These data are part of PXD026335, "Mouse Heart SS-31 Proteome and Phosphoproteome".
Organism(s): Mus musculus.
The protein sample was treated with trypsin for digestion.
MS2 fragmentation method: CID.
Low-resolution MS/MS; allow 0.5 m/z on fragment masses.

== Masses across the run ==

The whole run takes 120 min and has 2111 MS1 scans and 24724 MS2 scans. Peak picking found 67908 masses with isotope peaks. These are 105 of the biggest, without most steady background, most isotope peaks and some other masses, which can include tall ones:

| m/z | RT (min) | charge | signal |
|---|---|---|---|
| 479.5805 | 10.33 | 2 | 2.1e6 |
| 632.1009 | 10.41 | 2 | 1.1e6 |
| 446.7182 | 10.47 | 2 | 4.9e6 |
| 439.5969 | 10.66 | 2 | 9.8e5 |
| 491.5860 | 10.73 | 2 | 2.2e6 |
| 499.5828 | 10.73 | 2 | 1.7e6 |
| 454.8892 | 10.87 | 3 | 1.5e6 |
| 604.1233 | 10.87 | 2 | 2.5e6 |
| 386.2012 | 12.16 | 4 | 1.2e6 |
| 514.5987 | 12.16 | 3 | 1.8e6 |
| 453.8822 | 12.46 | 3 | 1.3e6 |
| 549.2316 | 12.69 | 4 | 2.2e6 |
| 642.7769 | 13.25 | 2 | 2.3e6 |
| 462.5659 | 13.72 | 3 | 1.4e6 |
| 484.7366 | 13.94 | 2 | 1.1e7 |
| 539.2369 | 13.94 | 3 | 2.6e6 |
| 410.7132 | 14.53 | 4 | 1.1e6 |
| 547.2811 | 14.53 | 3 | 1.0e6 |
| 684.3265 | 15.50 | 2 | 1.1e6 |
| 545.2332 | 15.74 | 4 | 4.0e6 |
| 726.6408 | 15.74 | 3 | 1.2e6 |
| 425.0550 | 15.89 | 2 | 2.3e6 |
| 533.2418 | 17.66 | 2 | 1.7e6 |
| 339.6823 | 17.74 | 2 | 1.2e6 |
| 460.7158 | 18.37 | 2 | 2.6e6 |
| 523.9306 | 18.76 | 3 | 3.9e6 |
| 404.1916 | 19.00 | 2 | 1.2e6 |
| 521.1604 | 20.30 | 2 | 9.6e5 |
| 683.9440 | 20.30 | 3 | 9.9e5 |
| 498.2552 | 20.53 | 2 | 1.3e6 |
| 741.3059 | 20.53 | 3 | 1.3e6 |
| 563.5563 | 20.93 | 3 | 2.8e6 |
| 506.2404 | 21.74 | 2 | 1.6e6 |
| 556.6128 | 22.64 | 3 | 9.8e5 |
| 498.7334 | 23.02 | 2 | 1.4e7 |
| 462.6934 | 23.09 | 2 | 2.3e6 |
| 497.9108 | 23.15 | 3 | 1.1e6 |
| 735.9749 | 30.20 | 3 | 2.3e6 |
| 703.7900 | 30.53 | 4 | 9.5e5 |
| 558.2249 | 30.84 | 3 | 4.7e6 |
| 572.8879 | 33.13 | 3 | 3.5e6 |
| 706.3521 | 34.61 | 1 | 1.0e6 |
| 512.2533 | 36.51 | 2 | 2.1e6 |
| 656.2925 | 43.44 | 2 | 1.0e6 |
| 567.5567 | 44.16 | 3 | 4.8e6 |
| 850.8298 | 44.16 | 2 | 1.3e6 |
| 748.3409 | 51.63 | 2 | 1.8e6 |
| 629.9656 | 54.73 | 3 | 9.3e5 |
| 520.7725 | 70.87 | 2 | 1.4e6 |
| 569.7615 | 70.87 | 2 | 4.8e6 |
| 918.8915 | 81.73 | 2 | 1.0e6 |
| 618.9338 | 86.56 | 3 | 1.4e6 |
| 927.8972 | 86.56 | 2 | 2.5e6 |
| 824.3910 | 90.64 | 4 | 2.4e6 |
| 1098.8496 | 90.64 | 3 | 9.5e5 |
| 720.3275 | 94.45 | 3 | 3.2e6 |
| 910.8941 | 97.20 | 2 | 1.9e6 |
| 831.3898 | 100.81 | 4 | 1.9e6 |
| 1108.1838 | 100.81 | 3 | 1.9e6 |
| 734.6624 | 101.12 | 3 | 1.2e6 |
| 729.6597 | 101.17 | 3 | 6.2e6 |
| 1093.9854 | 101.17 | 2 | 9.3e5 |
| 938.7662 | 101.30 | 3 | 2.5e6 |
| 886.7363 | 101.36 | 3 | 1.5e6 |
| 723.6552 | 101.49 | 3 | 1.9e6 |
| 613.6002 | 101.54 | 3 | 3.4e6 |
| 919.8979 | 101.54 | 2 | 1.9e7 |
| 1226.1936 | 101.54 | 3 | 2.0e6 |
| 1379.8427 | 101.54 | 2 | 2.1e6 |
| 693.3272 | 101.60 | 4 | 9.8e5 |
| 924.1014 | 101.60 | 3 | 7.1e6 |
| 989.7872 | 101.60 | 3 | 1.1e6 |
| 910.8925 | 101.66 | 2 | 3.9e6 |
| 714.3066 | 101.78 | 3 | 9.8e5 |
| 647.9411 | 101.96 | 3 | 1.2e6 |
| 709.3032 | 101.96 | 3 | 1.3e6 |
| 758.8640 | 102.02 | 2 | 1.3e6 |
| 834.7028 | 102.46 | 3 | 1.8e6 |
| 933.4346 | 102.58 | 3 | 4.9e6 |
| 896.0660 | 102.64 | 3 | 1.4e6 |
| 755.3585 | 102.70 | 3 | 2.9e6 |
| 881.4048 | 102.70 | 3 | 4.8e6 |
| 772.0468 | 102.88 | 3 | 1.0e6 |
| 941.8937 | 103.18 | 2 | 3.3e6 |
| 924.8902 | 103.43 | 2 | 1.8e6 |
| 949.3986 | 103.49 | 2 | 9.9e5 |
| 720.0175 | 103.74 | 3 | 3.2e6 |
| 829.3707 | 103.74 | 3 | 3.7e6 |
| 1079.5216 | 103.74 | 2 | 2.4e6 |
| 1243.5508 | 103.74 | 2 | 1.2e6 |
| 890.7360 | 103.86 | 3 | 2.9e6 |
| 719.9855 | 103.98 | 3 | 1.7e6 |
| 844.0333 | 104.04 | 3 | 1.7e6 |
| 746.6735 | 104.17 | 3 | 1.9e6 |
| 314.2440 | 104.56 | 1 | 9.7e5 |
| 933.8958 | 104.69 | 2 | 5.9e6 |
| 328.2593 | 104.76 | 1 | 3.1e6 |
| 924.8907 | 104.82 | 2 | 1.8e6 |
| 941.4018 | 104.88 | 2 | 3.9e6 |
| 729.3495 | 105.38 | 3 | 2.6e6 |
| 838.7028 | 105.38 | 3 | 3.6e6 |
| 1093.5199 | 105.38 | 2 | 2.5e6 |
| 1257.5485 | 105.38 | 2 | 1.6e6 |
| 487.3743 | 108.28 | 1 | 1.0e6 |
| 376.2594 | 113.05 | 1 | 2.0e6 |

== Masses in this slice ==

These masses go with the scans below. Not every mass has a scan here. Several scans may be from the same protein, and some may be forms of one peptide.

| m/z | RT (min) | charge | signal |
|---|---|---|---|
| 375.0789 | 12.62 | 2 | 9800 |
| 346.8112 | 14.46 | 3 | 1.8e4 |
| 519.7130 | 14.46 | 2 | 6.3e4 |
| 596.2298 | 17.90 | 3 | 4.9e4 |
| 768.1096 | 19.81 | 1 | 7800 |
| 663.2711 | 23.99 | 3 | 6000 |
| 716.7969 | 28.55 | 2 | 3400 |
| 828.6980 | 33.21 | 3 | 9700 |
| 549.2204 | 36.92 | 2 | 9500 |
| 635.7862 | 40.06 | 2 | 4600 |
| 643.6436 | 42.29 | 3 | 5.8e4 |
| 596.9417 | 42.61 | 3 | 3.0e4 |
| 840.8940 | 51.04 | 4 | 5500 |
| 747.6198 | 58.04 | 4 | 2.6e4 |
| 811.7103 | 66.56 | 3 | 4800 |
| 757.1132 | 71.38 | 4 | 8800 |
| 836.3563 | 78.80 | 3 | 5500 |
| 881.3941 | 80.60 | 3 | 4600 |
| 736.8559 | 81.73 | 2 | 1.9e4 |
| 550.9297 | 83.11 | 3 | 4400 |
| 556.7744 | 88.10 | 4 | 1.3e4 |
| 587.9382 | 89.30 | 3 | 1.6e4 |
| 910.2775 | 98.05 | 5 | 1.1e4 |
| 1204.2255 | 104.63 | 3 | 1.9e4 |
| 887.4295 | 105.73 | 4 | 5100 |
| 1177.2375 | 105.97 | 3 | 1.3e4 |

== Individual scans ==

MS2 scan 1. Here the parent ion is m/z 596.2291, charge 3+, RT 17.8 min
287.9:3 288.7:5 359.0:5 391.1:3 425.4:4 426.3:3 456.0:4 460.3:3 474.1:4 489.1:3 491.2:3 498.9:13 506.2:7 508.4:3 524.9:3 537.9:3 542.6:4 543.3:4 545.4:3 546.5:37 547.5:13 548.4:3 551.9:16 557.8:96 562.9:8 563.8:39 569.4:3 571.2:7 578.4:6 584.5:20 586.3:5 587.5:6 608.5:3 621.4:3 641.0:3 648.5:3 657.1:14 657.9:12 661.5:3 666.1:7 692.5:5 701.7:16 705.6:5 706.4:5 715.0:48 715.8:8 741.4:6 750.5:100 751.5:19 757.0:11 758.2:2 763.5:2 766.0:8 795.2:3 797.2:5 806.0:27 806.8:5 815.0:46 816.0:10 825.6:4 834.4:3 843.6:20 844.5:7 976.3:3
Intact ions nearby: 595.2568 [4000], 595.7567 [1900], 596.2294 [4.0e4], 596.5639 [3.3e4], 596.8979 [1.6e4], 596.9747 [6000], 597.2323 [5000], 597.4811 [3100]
Fragment annotation: 391.1: y3 +ESR | 506.2: y4 +D | 621.4: y5 +D | 795.2: y7 +SS | 976.3: y8 +T(ph) | 657.1: y11(2+) +LSH | 715.0: y12(2+) +D | 750.5: y13(2+) +A | 815.0: y14(2+) +E | 843.6: y15(2+) +G | 562.9: y15(3+) | 359.0: b4 | 474.1: b5 +D | 508.4: y9-H3PO4(2+) | 551.9: y10-H3PO4(2+) | 701.7: y13-H3PO4(2+) | 766.0: y14-H3PO4(2+) | 806.0: y14-H2O(2+) | 491.2: b10-H3PO4(2+) | 563.8: precursor-H3PO4(3+)
Sequence: TGEADLSHT(ph)SSDDESR
Conf.: 0.35
Runners-up: TGEADLSHTS(ph)SDDESR, probability 0.30; TGEADLS(ph)HTSSDDESR, probability 0.20; TGEADLSHTSS(ph)DDESR, probability 0.10
From: Obscurin (Obscn, A2AAJ9)

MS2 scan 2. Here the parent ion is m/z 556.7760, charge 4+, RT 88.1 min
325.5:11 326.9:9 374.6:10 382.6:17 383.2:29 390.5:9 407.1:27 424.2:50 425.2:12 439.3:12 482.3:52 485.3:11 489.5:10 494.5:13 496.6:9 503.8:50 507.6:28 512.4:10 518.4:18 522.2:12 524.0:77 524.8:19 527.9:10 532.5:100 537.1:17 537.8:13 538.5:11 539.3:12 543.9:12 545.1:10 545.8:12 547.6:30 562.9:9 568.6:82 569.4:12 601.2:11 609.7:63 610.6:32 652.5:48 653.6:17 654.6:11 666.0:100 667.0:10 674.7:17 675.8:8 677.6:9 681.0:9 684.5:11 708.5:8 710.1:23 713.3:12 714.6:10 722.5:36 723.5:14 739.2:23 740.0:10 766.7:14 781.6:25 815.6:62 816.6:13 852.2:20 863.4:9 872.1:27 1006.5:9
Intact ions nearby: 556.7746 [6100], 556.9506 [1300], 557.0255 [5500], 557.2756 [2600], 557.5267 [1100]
Fragment annotation: 383.2: y3 +AHR | 482.3: y4 +V | 652.5: y6 +GL | 781.6: y7 +E | 609.7: y11(2+) | 674.7: y12(2+) +E | 739.2: y13(2+) +E | 852.2: y15(2+) +PE | 568.6: y15(3+) | 522.2: b4 | 1006.5: b8 | 666.0: b11(2+) +PLN | 722.5: b12(2+) +L | 815.6: b14(2+) +EG | 872.1: b15(2+) +L | 424.2: b4-H3PO4 | 390.5: b7-H3PO4(2+) | 766.7: b14-H3PO4(2+) | 532.5: precursor-H3PO4(4+) | 425.2: b4-H3PO4 isotope | 653.6: y6 isotope
Sequence: PS(ph)RTPEEEPLNLEGLVAHR
Conf.: 0.60
Runners-up: PSRT(ph)PEEEPLNLEGLVAHR, probability 0.40
From: Tensin-1 (Tns1, E9Q0S6)

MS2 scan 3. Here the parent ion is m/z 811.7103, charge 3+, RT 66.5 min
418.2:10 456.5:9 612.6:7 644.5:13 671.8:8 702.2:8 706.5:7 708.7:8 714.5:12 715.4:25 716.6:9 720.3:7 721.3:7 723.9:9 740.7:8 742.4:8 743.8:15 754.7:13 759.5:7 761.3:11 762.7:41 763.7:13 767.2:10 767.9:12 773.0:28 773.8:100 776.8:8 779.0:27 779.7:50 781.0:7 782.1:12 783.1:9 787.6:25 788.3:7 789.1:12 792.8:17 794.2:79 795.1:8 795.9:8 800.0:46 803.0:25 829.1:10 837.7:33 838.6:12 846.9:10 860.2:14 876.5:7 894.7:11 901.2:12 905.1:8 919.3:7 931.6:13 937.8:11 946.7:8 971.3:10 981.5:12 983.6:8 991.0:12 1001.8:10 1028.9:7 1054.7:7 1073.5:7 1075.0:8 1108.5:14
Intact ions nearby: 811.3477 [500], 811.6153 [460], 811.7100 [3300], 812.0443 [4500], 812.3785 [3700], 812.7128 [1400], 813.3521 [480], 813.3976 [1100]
Fragment annotation: 418.2: y4 | 715.4: y7 +PTV | 759.5: y16(2+) | 803.0: y17(2+) +S | 846.9: y18(2+) +S | 946.7: y20(2+) +SI | 1073.5: y22(2+) +SS(ph) | 742.4: b7 | 829.1: b8 +S | 860.2: b18(2+) | 983.6: y10-H2O | 1054.7: y11-H2O | 716.6: y7 isotope
Sequence: AESSS(ph)SISSSASLSAANTPTVGVSR
Conf.: 0.25
Runners-up: AESS(ph)SSISSSASLSAANTPTVGVSR, probability 0.20; AES(ph)SSSISSSASLSAANTPTVGVSR, probability 0.15; AESSSS(ph)ISSSASLSAANTPTVGVSR, probability 0.15
From: F-BAR domain only protein 2 (Fcho2, Q3UQN2), if the peptide is right

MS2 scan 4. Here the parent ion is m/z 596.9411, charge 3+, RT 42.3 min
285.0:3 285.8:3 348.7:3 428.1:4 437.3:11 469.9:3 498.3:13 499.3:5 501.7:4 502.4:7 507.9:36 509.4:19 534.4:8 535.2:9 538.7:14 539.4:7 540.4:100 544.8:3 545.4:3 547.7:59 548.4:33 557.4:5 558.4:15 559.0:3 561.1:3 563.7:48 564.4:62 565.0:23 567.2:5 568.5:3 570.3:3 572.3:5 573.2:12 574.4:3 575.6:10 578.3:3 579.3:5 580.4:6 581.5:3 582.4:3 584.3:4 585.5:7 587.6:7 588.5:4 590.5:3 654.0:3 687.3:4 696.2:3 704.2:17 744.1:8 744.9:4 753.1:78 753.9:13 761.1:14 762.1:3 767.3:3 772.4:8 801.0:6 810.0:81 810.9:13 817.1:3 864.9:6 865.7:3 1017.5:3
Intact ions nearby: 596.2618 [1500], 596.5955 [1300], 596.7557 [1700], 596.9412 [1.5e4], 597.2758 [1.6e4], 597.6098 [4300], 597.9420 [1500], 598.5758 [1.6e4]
Fragment annotation: 1017.5: y9 | 509.4: y9(2+) | 544.8: y10(2+) +A | 580.4: y11(2+) +A | 654.0: y12(2+) +M(ox) | 753.1: y14(2+) +PT | 810.0: y15(2+) +N | 540.4: y15(3+) | 573.2: y16(3+) +V | 772.4: b8 | 547.7: b11(2+) +PGS(ph) | 761.1: y15-H3PO4(2+) | 507.9: y15-H3PO4(3+) | 534.4: y15-H2O(3+) | 498.3: b11-H3PO4(2+) | 590.5: b13-H3PO4(2+) | 704.2: y13(2+) or y14-H3PO4(2+) | 564.4: precursor-H3PO4(3+)
Sequence: AVNPTM(ox)AAPGS(ph)PSLSHR
Conf.: 0.98
Runners-up: nothing close
From: Tensin-1 (Tns1, E9Q0S6)

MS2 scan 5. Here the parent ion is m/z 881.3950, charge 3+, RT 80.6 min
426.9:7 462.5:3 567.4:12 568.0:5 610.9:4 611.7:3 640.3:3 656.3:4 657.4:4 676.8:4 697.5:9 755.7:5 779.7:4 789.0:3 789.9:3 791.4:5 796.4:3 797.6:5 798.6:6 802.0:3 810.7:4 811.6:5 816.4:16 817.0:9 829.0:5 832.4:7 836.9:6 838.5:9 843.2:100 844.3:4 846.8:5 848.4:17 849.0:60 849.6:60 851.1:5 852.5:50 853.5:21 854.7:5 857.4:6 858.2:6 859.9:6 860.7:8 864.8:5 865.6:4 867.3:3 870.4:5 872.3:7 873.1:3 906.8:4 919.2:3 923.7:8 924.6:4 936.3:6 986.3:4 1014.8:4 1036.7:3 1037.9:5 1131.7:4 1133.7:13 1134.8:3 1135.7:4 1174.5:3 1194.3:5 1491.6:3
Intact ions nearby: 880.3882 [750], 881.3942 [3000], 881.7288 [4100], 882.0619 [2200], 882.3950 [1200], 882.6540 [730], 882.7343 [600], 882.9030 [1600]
Fragment annotation: 656.3: y5 | 852.5: y7 +PV | 923.7: y8 +A | 1036.7: y9 +L | 1133.7: y10 +P | 567.4: y10(2+) | 797.6: y14(2+) | 1135.7: y19(2+) | 697.5: b7-H3PO4 | 1491.6: b13-H2O | 811.6: b15-H3PO4(2+) | 849.0: precursor-H3PO4(3+) | 853.5: y7 isotope | 1134.8: y10 isotope
Sequence: GVDTVS(ph)RSS(ph)LEMSPLAPVTNHER
Conf.: 0.25
Runners-up: GVDTVS(ph)RS(ph)SLEMSPLAPVTNHER, probability 0.15; GVDT(ph)VSRSS(ph)LEMSPLAPVTNHER, probability 0.15; GVDTVSRS(ph)S(ph)LEMSPLAPVTNHER, probability 0.15
From: Sodium channel protein type 5 subunit alpha (Scn5a, Q9JJV9), if the peptide is right

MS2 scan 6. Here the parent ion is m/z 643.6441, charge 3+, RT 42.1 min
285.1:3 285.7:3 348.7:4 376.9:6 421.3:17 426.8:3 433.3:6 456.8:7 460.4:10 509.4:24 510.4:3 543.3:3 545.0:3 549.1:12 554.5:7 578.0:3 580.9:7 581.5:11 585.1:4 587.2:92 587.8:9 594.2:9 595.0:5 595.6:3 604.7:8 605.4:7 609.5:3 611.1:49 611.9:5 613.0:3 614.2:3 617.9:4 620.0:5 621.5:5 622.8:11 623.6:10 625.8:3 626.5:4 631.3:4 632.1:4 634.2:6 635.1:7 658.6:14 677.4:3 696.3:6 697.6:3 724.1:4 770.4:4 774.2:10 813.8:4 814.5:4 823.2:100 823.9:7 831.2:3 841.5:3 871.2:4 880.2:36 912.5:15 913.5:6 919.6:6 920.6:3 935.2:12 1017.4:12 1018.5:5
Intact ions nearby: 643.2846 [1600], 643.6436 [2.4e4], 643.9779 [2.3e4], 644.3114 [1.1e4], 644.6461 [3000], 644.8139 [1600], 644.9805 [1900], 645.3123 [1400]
Fragment annotation: none made
Sequence: none found

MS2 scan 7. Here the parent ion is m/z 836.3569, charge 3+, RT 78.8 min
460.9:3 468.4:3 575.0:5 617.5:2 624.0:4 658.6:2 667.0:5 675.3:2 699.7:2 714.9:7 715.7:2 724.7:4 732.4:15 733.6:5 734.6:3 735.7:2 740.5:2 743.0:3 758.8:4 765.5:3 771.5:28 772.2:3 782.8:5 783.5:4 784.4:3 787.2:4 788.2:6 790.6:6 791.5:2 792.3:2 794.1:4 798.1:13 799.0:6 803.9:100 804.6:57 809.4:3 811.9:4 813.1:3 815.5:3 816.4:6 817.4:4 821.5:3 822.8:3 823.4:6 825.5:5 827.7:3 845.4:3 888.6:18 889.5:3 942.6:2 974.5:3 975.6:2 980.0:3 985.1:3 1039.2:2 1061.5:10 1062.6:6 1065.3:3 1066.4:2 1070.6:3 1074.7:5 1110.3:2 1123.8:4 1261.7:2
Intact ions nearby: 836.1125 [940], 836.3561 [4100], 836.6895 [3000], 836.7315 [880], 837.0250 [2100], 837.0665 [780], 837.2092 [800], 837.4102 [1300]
Fragment annotation: 732.4: y6 | 845.4: y7 +L | 974.5: y8 +E | 1061.5: y9 +S | 1261.7: y11 +SI | 888.6: b14(2+) | 460.9: b7-H3PO4(2+) | 782.8: b13-H3PO4(2+) | 1074.7: b18-H3PO4(2+) | 803.9: precursor-H3PO4(3+) | 975.6: y8 isotope | 1062.6: y9 isotope
Sequence: RMS(ph)REPT(ph)LDSISELPEEDSR
Conf.: 0.90
Runners-up: nothing close
From: Obscurin (Obscn, A2AAJ9)

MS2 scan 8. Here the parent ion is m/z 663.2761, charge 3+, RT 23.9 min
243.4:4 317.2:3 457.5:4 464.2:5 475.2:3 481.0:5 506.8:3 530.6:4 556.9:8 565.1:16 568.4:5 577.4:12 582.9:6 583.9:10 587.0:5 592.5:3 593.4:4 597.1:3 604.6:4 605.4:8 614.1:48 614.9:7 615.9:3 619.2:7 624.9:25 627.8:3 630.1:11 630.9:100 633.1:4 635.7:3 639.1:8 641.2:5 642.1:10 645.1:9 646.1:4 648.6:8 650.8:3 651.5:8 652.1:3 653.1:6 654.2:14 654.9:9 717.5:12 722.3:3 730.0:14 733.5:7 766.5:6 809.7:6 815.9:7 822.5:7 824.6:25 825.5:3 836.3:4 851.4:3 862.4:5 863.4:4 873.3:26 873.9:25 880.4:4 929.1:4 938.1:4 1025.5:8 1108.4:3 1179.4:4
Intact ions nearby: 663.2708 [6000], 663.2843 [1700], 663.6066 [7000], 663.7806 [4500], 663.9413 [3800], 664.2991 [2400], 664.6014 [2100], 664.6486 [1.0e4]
Fragment annotation: 583.9: y10(2+) | 730.0: y12(2+) +YE | 624.9: b12(2+) | 722.3: y6-H2O | 630.9: precursor-H3PO4(3+)
Sequence: AASDGQYENQSPEATS(ph)PR
Conf.: 0.60
Runners-up: AASDGQYENQSPEAT(ph)SPR, probability 0.15; AASDGQYENQS(ph)PEATSPR, probability 0.10
From: Tensin-1 (Tns1, E9Q0S6)

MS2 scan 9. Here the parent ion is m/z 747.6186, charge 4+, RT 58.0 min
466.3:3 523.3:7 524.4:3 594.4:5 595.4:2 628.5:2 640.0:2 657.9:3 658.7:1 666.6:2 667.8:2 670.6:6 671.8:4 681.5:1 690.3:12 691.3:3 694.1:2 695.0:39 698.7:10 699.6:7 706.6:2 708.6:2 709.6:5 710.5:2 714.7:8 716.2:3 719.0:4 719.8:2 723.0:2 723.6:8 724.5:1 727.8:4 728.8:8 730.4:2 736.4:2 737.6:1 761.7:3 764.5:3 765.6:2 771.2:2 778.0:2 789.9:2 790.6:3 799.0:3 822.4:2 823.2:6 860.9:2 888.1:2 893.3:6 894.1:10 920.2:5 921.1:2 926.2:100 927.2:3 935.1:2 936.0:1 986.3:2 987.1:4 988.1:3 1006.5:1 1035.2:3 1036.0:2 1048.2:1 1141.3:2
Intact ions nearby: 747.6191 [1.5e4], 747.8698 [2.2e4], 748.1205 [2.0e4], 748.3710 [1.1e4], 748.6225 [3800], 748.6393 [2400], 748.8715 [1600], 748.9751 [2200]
Fragment annotation: 466.3: y3 +YQR | 523.3: y4 +G | 594.4: y5 +A | 764.5: y7 +GL | 987.1: y17(2+) | 926.2: y25(3+) | 1141.3: b21(2+) | 690.3: y6-NH3 | 728.8: b21-H3PO4(3+) | 524.4: y4 isotope | 691.3: y6-NH3 isotope | 765.6: y7 isotope
Sequence: VIPVHSSHSAPIRPS(ph)YSAQEGLAGYQR
Conf.: 0.45
Runners-up: VIPVHSSHSAPIRPSYS(ph)AQEGLAGYQR, probability 0.20; VIPVHSSHS(ph)APIRPSYSAQEGLAGYQR, probability 0.10; VIPVHSSHSAPIRPSY(ph)SAQEGLAGYQR, probability 0.10
From: Tensin-1 (Tns1, E9Q0S6), if the peptide is right

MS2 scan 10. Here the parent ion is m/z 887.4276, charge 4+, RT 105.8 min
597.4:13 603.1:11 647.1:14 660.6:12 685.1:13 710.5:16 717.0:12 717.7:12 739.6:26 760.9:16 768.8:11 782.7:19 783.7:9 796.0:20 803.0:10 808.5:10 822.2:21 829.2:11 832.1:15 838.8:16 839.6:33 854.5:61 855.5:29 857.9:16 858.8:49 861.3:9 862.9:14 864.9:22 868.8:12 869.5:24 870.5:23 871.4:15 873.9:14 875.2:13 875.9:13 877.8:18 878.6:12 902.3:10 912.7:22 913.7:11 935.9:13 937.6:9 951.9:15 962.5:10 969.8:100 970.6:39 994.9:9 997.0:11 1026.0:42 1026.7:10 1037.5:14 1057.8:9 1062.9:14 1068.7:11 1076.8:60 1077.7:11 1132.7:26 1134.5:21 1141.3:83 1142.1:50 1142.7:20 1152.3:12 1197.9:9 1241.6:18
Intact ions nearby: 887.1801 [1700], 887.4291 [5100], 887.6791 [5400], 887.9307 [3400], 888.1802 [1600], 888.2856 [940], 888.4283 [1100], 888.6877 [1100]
Fragment annotation: 962.5: y10 | 912.7: y17(2+) | 969.8: y18(2+) +N(deam) | 1026.7: y19(2+) +L | 1076.8: y20(2+) +T | 1141.3: y21(2+) +E | 1241.6: y23(2+) +SI | 1152.3: b10 | 935.9: b16(2+) | 1134.5: b10-H2O
Sequence: AAS(ph)QQEIEQSIETLN(deam)M(ox)LMLDLEPASAAAPLHK
Conf.: 0.60
Runners-up: AAS(ph)QQEIEQSIETLNM(ox)LMLDLEPASAAAPLHK selected as M+1, probability 0.20; AAS(ph)QQEIEQSIETLNMLM(ox)LDLEPASAAAPLHK selected as M+1, probability 0.05
From: Tensin-1 (Tns1, E9Q0S6)

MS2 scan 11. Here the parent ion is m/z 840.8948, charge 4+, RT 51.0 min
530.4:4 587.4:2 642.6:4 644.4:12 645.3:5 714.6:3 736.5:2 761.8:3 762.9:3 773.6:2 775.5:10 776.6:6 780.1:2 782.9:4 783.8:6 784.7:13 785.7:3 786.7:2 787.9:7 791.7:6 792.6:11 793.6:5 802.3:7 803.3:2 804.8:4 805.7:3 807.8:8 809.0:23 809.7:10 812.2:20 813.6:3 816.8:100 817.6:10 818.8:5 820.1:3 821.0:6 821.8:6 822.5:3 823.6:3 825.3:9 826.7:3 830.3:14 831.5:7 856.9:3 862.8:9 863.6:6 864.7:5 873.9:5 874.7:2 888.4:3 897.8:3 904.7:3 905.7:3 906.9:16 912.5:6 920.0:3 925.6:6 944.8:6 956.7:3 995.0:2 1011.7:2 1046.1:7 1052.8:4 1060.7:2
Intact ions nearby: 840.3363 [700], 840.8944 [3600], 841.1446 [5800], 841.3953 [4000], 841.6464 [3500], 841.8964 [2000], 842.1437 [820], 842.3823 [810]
Fragment annotation: 530.4: y6 | 587.4: y7 +G | 644.4: y8 +G | 775.5: y9 +M | 825.3: b23(3+) | 1052.8: b20-H3PO4(2+) | 862.8: y25(3+) or b24(3+) | 816.8: precursor-H3PO4(4+) | 645.3: y8 isotope
Sequence: GAPPAREPELS(ph)HSGSERPEHTGLLMGGPSGGGR
Conf.: 0.30
Runners-up: GAPPAREPELSHS(ph)GSERPEHTGLLMGGPSGGGR, probability 0.25; GAPPAREPELSHSGS(ph)ERPEHTGLLMGGPSGGGR, probability 0.25
From: Basal cell adhesion molecule (Bcam, Q9R069)

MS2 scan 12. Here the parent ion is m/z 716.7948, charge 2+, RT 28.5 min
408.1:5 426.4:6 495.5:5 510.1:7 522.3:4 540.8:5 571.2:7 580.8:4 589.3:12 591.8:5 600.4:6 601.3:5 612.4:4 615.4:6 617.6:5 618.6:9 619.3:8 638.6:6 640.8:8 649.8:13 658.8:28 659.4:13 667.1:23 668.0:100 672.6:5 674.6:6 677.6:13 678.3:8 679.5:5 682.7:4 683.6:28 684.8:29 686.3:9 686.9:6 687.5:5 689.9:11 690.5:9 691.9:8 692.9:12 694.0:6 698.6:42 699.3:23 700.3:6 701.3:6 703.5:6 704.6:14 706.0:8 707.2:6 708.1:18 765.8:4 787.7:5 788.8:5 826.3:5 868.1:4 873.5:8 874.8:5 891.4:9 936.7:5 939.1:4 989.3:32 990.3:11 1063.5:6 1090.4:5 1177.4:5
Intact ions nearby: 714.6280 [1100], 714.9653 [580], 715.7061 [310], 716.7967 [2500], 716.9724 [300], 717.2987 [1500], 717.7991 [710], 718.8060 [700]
Fragment annotation: 989.3: y9 | 1090.4: y10 +T | 1177.4: y11 +S | 589.3: y11(2+) | 891.4: y9-H3PO4 | 426.4: b5-H2O | 1063.5: b12-H3PO4 | 668.0: precursor-H3PO4(2+) | 708.1: precursor-H2O(2+) | 990.3: y9 isotope
Sequence: VGVSTPSS(ph)GAAS(ph)PR
Conf.: 0.55
Runners-up: VGVSTPS(ph)SGAAS(ph)PR, probability 0.30; VGVST(ph)PSSGAAS(ph)PR, probability 0.05; VGVSTPS(ph)S(ph)GAASPR, probability 0.05
From: SLAIN motif-containing protein 2 (Slain2, Q8CI08)

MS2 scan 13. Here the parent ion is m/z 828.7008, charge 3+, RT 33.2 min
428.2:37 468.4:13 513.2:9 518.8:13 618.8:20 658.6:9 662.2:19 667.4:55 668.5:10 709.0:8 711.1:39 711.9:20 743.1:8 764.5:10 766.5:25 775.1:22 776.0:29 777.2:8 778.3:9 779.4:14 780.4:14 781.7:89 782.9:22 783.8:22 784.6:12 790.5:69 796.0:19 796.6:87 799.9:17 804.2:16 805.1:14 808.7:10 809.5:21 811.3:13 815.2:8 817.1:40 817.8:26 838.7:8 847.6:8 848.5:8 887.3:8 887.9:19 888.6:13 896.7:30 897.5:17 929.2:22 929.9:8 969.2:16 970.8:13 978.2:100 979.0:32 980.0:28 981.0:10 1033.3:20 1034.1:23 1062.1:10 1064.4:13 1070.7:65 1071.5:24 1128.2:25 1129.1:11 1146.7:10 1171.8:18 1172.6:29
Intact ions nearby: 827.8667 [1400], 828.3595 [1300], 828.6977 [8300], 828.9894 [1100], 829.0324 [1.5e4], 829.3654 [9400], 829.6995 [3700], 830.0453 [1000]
Fragment annotation: 428.2: y4 | 618.8: y11(2+) | 667.4: y12(2+) +P | 711.1: y13(2+) +S | 775.1: y14(2+) +Q | 896.7: y16(2+) +EN | 978.2: y17(2+) +Y | 1070.7: y19(2+) +GQ | 1128.2: y20(2+) +D | 1171.8: y21(2+) +S | 781.7: y21(3+) | 1064.4: b10 | 847.6: y16-H3PO4(2+) | 887.3: y16-H2O(2+) | 929.2: y17-H3PO4(2+) | 513.2: b6-NH3
Sequence: AASDGQYENQSPEATSPRS(ph)PGVR
Conf.: 0.65
Runners-up: AASDGQYENQSPEATS(ph)PRSPGVR, probability 0.30
From: Tensin-1 (Tns1, E9Q0S6)

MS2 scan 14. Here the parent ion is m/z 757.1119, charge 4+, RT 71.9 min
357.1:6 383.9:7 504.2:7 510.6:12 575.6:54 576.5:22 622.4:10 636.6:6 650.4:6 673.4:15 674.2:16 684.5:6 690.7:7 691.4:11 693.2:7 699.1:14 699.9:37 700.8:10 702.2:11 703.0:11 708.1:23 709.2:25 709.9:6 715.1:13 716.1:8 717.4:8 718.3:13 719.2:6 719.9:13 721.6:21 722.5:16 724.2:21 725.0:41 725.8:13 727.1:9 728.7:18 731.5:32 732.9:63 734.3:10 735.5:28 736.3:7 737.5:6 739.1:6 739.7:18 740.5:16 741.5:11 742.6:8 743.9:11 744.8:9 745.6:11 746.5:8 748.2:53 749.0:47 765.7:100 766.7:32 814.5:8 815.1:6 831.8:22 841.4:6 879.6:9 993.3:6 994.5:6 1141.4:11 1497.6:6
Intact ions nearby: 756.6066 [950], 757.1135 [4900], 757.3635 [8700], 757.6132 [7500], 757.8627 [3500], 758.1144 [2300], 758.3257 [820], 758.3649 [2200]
Fragment annotation: none made
Sequence: unknown

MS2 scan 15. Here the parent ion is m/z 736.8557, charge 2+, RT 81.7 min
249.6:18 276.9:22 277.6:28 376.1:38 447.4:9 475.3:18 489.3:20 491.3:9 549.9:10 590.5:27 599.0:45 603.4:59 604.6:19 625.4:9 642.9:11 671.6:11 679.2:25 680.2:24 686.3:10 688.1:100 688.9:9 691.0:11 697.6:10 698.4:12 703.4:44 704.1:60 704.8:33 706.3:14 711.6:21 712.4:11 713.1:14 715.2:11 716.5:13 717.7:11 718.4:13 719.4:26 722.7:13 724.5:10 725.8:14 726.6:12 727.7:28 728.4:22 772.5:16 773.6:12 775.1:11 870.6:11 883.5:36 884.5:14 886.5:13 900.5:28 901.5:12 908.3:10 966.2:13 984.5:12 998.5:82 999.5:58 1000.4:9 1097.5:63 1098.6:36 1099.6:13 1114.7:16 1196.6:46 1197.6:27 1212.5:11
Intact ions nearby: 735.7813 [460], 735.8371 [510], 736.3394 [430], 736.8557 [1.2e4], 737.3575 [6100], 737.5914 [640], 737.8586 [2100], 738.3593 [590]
Fragment annotation: 489.3: y4 | 603.4: y5 +N | 716.5: y6 +I | 883.5: y7 +S(ph) | 998.5: y8 +D | 1097.5: y9 +V | 1196.6: y10 +V | 599.0: y10(2+) | 376.1: b3 +LYV | 475.3: b4 +V | 590.5: b5 +D | 870.6: b7 +S(ph)I | 984.5: b8 +N | 1212.5: b10 +DL | 698.4: y6-H2O | 900.5: y8-H3PO4 | 772.5: b7-H3PO4 | 886.5: b8-H3PO4 | 1114.7: b10-H3PO4 | 447.4: a4 | 688.1: precursor-H3PO4(2+) | 604.6: y5 isotope | 884.5: y7 isotope | 901.5: y8-H3PO4 isotope | 999.5: y8 isotope | 1098.6: y9 isotope | 1197.6: y10 isotope
Sequence: LYVVDS(ph)INDLNK
Conf.: 0.99
Runners-up: nothing close
From: Leucine-rich single-pass membrane protein 1 (Lsmem1, Q3UQS2)

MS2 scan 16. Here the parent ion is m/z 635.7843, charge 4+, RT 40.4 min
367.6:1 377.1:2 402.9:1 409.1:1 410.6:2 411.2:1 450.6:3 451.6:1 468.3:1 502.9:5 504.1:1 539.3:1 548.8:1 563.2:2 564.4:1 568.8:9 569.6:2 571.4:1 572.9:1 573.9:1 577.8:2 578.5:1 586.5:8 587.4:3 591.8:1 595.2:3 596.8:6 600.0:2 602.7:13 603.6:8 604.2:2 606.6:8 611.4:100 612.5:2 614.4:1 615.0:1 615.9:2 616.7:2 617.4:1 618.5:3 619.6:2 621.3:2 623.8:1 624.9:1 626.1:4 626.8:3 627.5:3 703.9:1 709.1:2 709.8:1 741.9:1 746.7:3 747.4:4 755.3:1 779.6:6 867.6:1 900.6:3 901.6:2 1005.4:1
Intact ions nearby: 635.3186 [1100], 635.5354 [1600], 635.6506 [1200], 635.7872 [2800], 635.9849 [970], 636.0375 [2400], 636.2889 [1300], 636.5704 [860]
Fragment annotation: none made
Sequence: none found

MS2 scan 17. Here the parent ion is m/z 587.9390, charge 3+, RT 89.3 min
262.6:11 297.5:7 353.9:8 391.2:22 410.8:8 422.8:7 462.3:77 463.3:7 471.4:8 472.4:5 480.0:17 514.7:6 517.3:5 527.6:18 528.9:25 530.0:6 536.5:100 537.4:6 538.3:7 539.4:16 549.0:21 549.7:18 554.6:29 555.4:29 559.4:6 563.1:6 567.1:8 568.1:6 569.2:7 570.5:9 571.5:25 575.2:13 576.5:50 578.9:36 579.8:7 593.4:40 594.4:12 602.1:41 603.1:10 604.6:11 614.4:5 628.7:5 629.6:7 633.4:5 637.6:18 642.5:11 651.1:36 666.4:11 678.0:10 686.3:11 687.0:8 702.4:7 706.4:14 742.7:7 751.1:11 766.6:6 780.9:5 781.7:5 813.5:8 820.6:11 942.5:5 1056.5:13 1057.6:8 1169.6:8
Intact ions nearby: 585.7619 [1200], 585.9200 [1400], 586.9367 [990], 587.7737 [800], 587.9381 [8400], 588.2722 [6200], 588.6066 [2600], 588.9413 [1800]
Fragment annotation: 391.2: y3 +ESR | 462.3: y4 +A | 593.4: y5 +M | 706.4: y6 +L | 353.9: y6(2+) | 820.6: y7 +N | 410.8: y7(2+) | 549.0: y9(2+) +FE | 538.3: b4 | 666.4: b5 +Q | 813.5: b6 +F | 942.5: b7 +E | 1056.5: b8 +N | 528.9: b8(2+) | 1169.6: b9 +L | 651.1: b10(2+) +M | 686.3: b11(2+) +A | 751.1: b12(2+) +E | 575.2: y5-H2O | 422.8: b7-H3PO4(2+) | 480.0: b8-H3PO4(2+) | 536.5: b9-H3PO4(2+) | 576.5: b9-H2O(2+) | 602.1: b10-H3PO4(2+) | 637.6: b11-H3PO4(2+) | 463.3: y4 isotope | 594.4: y5 isotope | 1057.6: b8 isotope
Sequence: RLS(ph)TQFENLMAESR
Conf.: 0.80
Runners-up: RLST(ph)QFENLMAESR, probability 0.20
From: Syncoilin (Sync, Q9EPM5)

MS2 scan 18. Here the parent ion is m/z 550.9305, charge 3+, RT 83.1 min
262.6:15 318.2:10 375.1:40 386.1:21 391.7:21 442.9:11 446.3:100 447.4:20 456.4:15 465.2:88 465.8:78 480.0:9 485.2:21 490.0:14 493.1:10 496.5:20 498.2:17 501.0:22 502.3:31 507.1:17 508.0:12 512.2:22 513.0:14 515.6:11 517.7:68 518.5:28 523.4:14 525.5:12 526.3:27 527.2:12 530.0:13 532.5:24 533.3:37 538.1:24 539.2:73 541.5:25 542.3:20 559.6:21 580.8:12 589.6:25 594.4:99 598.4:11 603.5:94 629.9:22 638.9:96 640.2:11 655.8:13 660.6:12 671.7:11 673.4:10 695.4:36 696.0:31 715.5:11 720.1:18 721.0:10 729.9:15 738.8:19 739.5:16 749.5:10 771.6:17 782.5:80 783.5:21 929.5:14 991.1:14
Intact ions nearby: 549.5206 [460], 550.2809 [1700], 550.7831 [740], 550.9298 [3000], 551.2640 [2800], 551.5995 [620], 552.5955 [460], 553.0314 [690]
Fragment annotation: 375.1: y3 +LSR | 446.3: y4 +A | 559.6: y5 +L | 391.7: b7(2+) | 456.4: b8(2+) +E | 603.5: b10(2+) +T(ph)L | 638.9: b11(2+) +A | 695.4: b12(2+) +L | 738.8: b13(2+) +S | 442.9: y8-H3PO4(2+) | 594.4: b10-H2O(2+) | 629.9: b11-H2O(2+) | 782.5: y13(2+) or b7 | 447.4: y4 isotope
Sequence: SHSEVELET(ph)LALSR
Conf.: 0.40
Runners-up: S(ph)HSEVELETLALSR, probability 0.35; SHS(ph)EVELETLALSR, probability 0.25
From: Perilipin-5 (Plin5, Q8BVZ1)

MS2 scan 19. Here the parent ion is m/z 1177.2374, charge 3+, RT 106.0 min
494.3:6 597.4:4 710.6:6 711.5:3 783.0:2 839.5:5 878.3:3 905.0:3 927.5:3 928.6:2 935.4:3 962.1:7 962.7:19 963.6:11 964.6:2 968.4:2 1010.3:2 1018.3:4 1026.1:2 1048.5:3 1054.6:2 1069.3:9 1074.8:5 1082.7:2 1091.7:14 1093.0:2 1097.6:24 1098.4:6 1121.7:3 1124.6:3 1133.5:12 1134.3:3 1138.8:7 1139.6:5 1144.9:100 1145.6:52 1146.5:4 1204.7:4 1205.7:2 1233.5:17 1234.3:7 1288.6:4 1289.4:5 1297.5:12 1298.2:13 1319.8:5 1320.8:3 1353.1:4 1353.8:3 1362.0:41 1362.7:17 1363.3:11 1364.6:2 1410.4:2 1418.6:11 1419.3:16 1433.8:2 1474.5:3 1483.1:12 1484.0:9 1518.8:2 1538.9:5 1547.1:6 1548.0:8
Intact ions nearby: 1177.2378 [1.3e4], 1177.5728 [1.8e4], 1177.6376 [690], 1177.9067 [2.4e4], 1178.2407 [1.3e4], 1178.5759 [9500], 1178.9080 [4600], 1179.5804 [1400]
Fragment annotation: 494.3: y4 | 962.7: y10 | 1091.7: y11 +E | 1204.7: y12 +L | 1018.3: y19(2+) | 1133.5: y21(2+) +ET | 1233.5: y23(2+) +SI | 1297.5: y24(2+) +Q | 1362.0: y25(2+) +E | 1418.6: y26(2+) +I | 1547.1: y28(2+) +QE | 927.5: b16(2+) | 839.5: b8-H3PO4 | 1048.5: b9-NH3 | 1054.6: b10-H3PO4 | 1363.3: b25-H3PO4(2+) | 1483.1: y27(2+) or b27(2+) | 1144.9: precursor-H3PO4(3+) | 963.6: y10 isotope | 1205.7: y12 isotope
Sequence: AAS(ph)QQEIEQSIETLNMLMLDLEPASAAAPLHK
Conf.: 0.85
Runners-up: nothing close
From: Tensin-1 (Tns1, E9Q0S6)

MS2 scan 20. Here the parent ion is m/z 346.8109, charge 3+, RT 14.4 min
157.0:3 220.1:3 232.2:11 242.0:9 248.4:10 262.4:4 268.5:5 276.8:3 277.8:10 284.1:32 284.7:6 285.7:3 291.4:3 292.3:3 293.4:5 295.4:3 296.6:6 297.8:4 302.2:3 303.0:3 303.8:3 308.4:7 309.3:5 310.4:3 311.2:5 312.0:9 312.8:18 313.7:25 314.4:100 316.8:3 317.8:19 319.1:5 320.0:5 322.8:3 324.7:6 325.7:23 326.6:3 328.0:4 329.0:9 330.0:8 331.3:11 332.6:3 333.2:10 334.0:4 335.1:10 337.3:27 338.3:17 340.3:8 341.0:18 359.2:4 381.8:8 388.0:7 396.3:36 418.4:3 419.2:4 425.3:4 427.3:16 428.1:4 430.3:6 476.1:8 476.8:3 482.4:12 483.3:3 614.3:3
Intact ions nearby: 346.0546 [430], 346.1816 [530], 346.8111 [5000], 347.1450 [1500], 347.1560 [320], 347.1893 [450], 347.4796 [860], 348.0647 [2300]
Fragment annotation: 425.3: y3 +LHR | 482.4: y4 +G | 242.0: y4(2+) | 312.8: y6(2+) +AA | 396.3: y7(2+) +S(ph) | 476.1: y8(2+) +C(cam) | 614.3: b6 | 427.3: y8-H3PO4(2+) | 220.1: a2 | 314.4: precursor-H3PO4(3+) | 341.0: precursor-H2O(3+) | 483.3: y4 isotope
Sequence: SC(cam)S(ph)AAGLHR
Conf.: 0.95
Runners-up: nothing close
From: 5'-AMP-activated protein kinase catalytic subunit alpha-2 (Prkaa2, Q8BRK8)

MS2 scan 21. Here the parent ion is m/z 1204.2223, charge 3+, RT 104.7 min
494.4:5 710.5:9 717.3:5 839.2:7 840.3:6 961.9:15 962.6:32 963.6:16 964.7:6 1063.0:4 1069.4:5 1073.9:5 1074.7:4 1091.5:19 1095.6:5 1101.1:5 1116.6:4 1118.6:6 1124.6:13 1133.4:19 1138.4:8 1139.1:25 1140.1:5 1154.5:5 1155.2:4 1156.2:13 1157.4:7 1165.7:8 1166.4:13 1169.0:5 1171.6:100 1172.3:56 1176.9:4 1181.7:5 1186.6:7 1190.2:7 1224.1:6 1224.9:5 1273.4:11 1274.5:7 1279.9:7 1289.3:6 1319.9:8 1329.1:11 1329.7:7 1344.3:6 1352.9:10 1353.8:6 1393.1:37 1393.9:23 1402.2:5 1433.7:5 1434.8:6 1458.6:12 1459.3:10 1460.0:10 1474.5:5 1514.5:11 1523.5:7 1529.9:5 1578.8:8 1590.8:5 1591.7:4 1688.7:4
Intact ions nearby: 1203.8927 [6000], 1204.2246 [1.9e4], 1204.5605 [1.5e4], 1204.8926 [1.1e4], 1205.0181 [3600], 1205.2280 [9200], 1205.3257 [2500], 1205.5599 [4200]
Compared with scan 19, the neutral mass is about 80.95 Da heavier. Recurring here: scan 19's y4, y10, y11 and y21(2+). Moved by the same mass, divided by the ion's charge: that scan's y25(2+) to 1402.2, y26(2+) to 1458.6.
Fragment annotation: 494.4: y4 | 962.6: y10 | 1091.5: y11 +E | 1319.9: y13 +DL | 961.9: y18(2+) | 1069.4: y20(2+) +TL | 1133.4: y21(2+) +E | 1190.2: y22(2+) +I | 1402.2: y25(2+) +EQS(ph) | 1458.6: y26(2+) +I | 1688.7: b14 | 710.5: b7-H3PO4 | 1590.8: b14-H3PO4 | 1124.6: y21-H2O(2+) or y30-H3PO4(3+) | 1329.1: y24-H2O(2+) or y24-NH3(2+) | 1171.6: precursor-H3PO4(3+) | 963.6: y10 isotope | 1591.7: b14-H3PO4 isotope
Sequence: AAS(ph)QQEIEQS(ph)IETLN(deam)MLMLDLEPASAAAPLHK
Conf.: 0.85
Runners-up: nothing close
From: Tensin-1 (Tns1, E9Q0S6)

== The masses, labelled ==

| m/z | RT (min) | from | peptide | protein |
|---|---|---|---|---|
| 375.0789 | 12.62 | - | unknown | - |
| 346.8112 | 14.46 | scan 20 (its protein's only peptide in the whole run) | SC(cam)S(ph)AAGLHR | Prkaa2 (rests on one peptide) |
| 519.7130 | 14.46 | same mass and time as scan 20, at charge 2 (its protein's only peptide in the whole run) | SC(cam)S(ph)AAGLHR | Prkaa2 (rests on one peptide) |
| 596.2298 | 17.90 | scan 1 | TGEADLSHT(ph)SSDDESR (site uncertain) | Obscn |
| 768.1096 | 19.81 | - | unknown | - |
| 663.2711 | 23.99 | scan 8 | AASDGQYENQSPEATS(ph)PR (site uncertain) | Tns1 |
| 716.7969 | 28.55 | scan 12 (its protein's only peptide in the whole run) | VGVSTPSS(ph)GAAS(ph)PR (site uncertain) | Slain2 (rests on one peptide) |
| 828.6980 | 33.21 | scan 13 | AASDGQYENQSPEATSPRS(ph)PGVR (site uncertain) | Tns1 |
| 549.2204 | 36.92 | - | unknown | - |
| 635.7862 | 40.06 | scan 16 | unknown | - |
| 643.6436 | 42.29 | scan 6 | unknown | - |
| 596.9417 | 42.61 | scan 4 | AVNPTM(ox)AAPGS(ph)PSLSHR | Tns1 |
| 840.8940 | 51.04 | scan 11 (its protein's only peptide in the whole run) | GAPPAREPELS(ph)HSGSERPEHTGLLMGGPSGGGR (site uncertain) | Bcam (rests on one peptide) |
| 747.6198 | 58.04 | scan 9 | VIPVHSSHSAPIRPS(ph)YSAQEGLAGYQR (only a guess) | Tns1, if the peptide is right |
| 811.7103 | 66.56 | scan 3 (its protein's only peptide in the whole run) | AESSS(ph)SISSSASLSAANTPTVGVSR (only a guess) | Fcho2, if the peptide is right (rests on one peptide) |
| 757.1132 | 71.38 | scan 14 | unknown | - |
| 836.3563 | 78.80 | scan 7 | RMS(ph)REPT(ph)LDSISELPEEDSR | Obscn |
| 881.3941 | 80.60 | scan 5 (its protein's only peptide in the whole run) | GVDTVS(ph)RSS(ph)LEMSPLAPVTNHER (only a guess) | Scn5a, if the peptide is right (rests on one peptide) |
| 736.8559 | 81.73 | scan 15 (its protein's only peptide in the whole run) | LYVVDS(ph)INDLNK | Lsmem1 (rests on one peptide) |
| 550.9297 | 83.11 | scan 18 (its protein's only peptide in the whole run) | SHSEVELET(ph)LALSR (site uncertain) | Plin5 (rests on one peptide) |
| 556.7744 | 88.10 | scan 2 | PS(ph)RTPEEEPLNLEGLVAHR (site uncertain) | Tns1 |
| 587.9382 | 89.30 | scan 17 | RLS(ph)TQFENLMAESR (site uncertain) | Sync |
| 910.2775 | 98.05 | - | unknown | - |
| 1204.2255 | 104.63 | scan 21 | AAS(ph)QQEIEQS(ph)IETLN(deam)MLMLDLEPASAAAPLHK | Tns1 |
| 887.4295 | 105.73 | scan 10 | AAS(ph)QQEIEQSIETLN(deam)M(ox)LMLDLEPASAAAPLHK (modification uncertain) | Tns1 |
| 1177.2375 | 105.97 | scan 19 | AAS(ph)QQEIEQSIETLNMLMLDLEPASAAAPLHK | Tns1 |

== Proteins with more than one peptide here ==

- Scans 1 and 7: 2 peptides of Obscurin (Obscn, A2AAJ9). These scans cover residues 5697-5716 and 5744-5759 of its 8886 residues.
- Scans 2, 4, 8, 10, 13, 19 and 21: 5 peptides of Tensin-1 (Tns1, E9Q0S6). These scans cover residues 865-896, 1012-1030, 1052-1074 and 1353-1369 of its 1888 residues. Scan 9 may belong here too.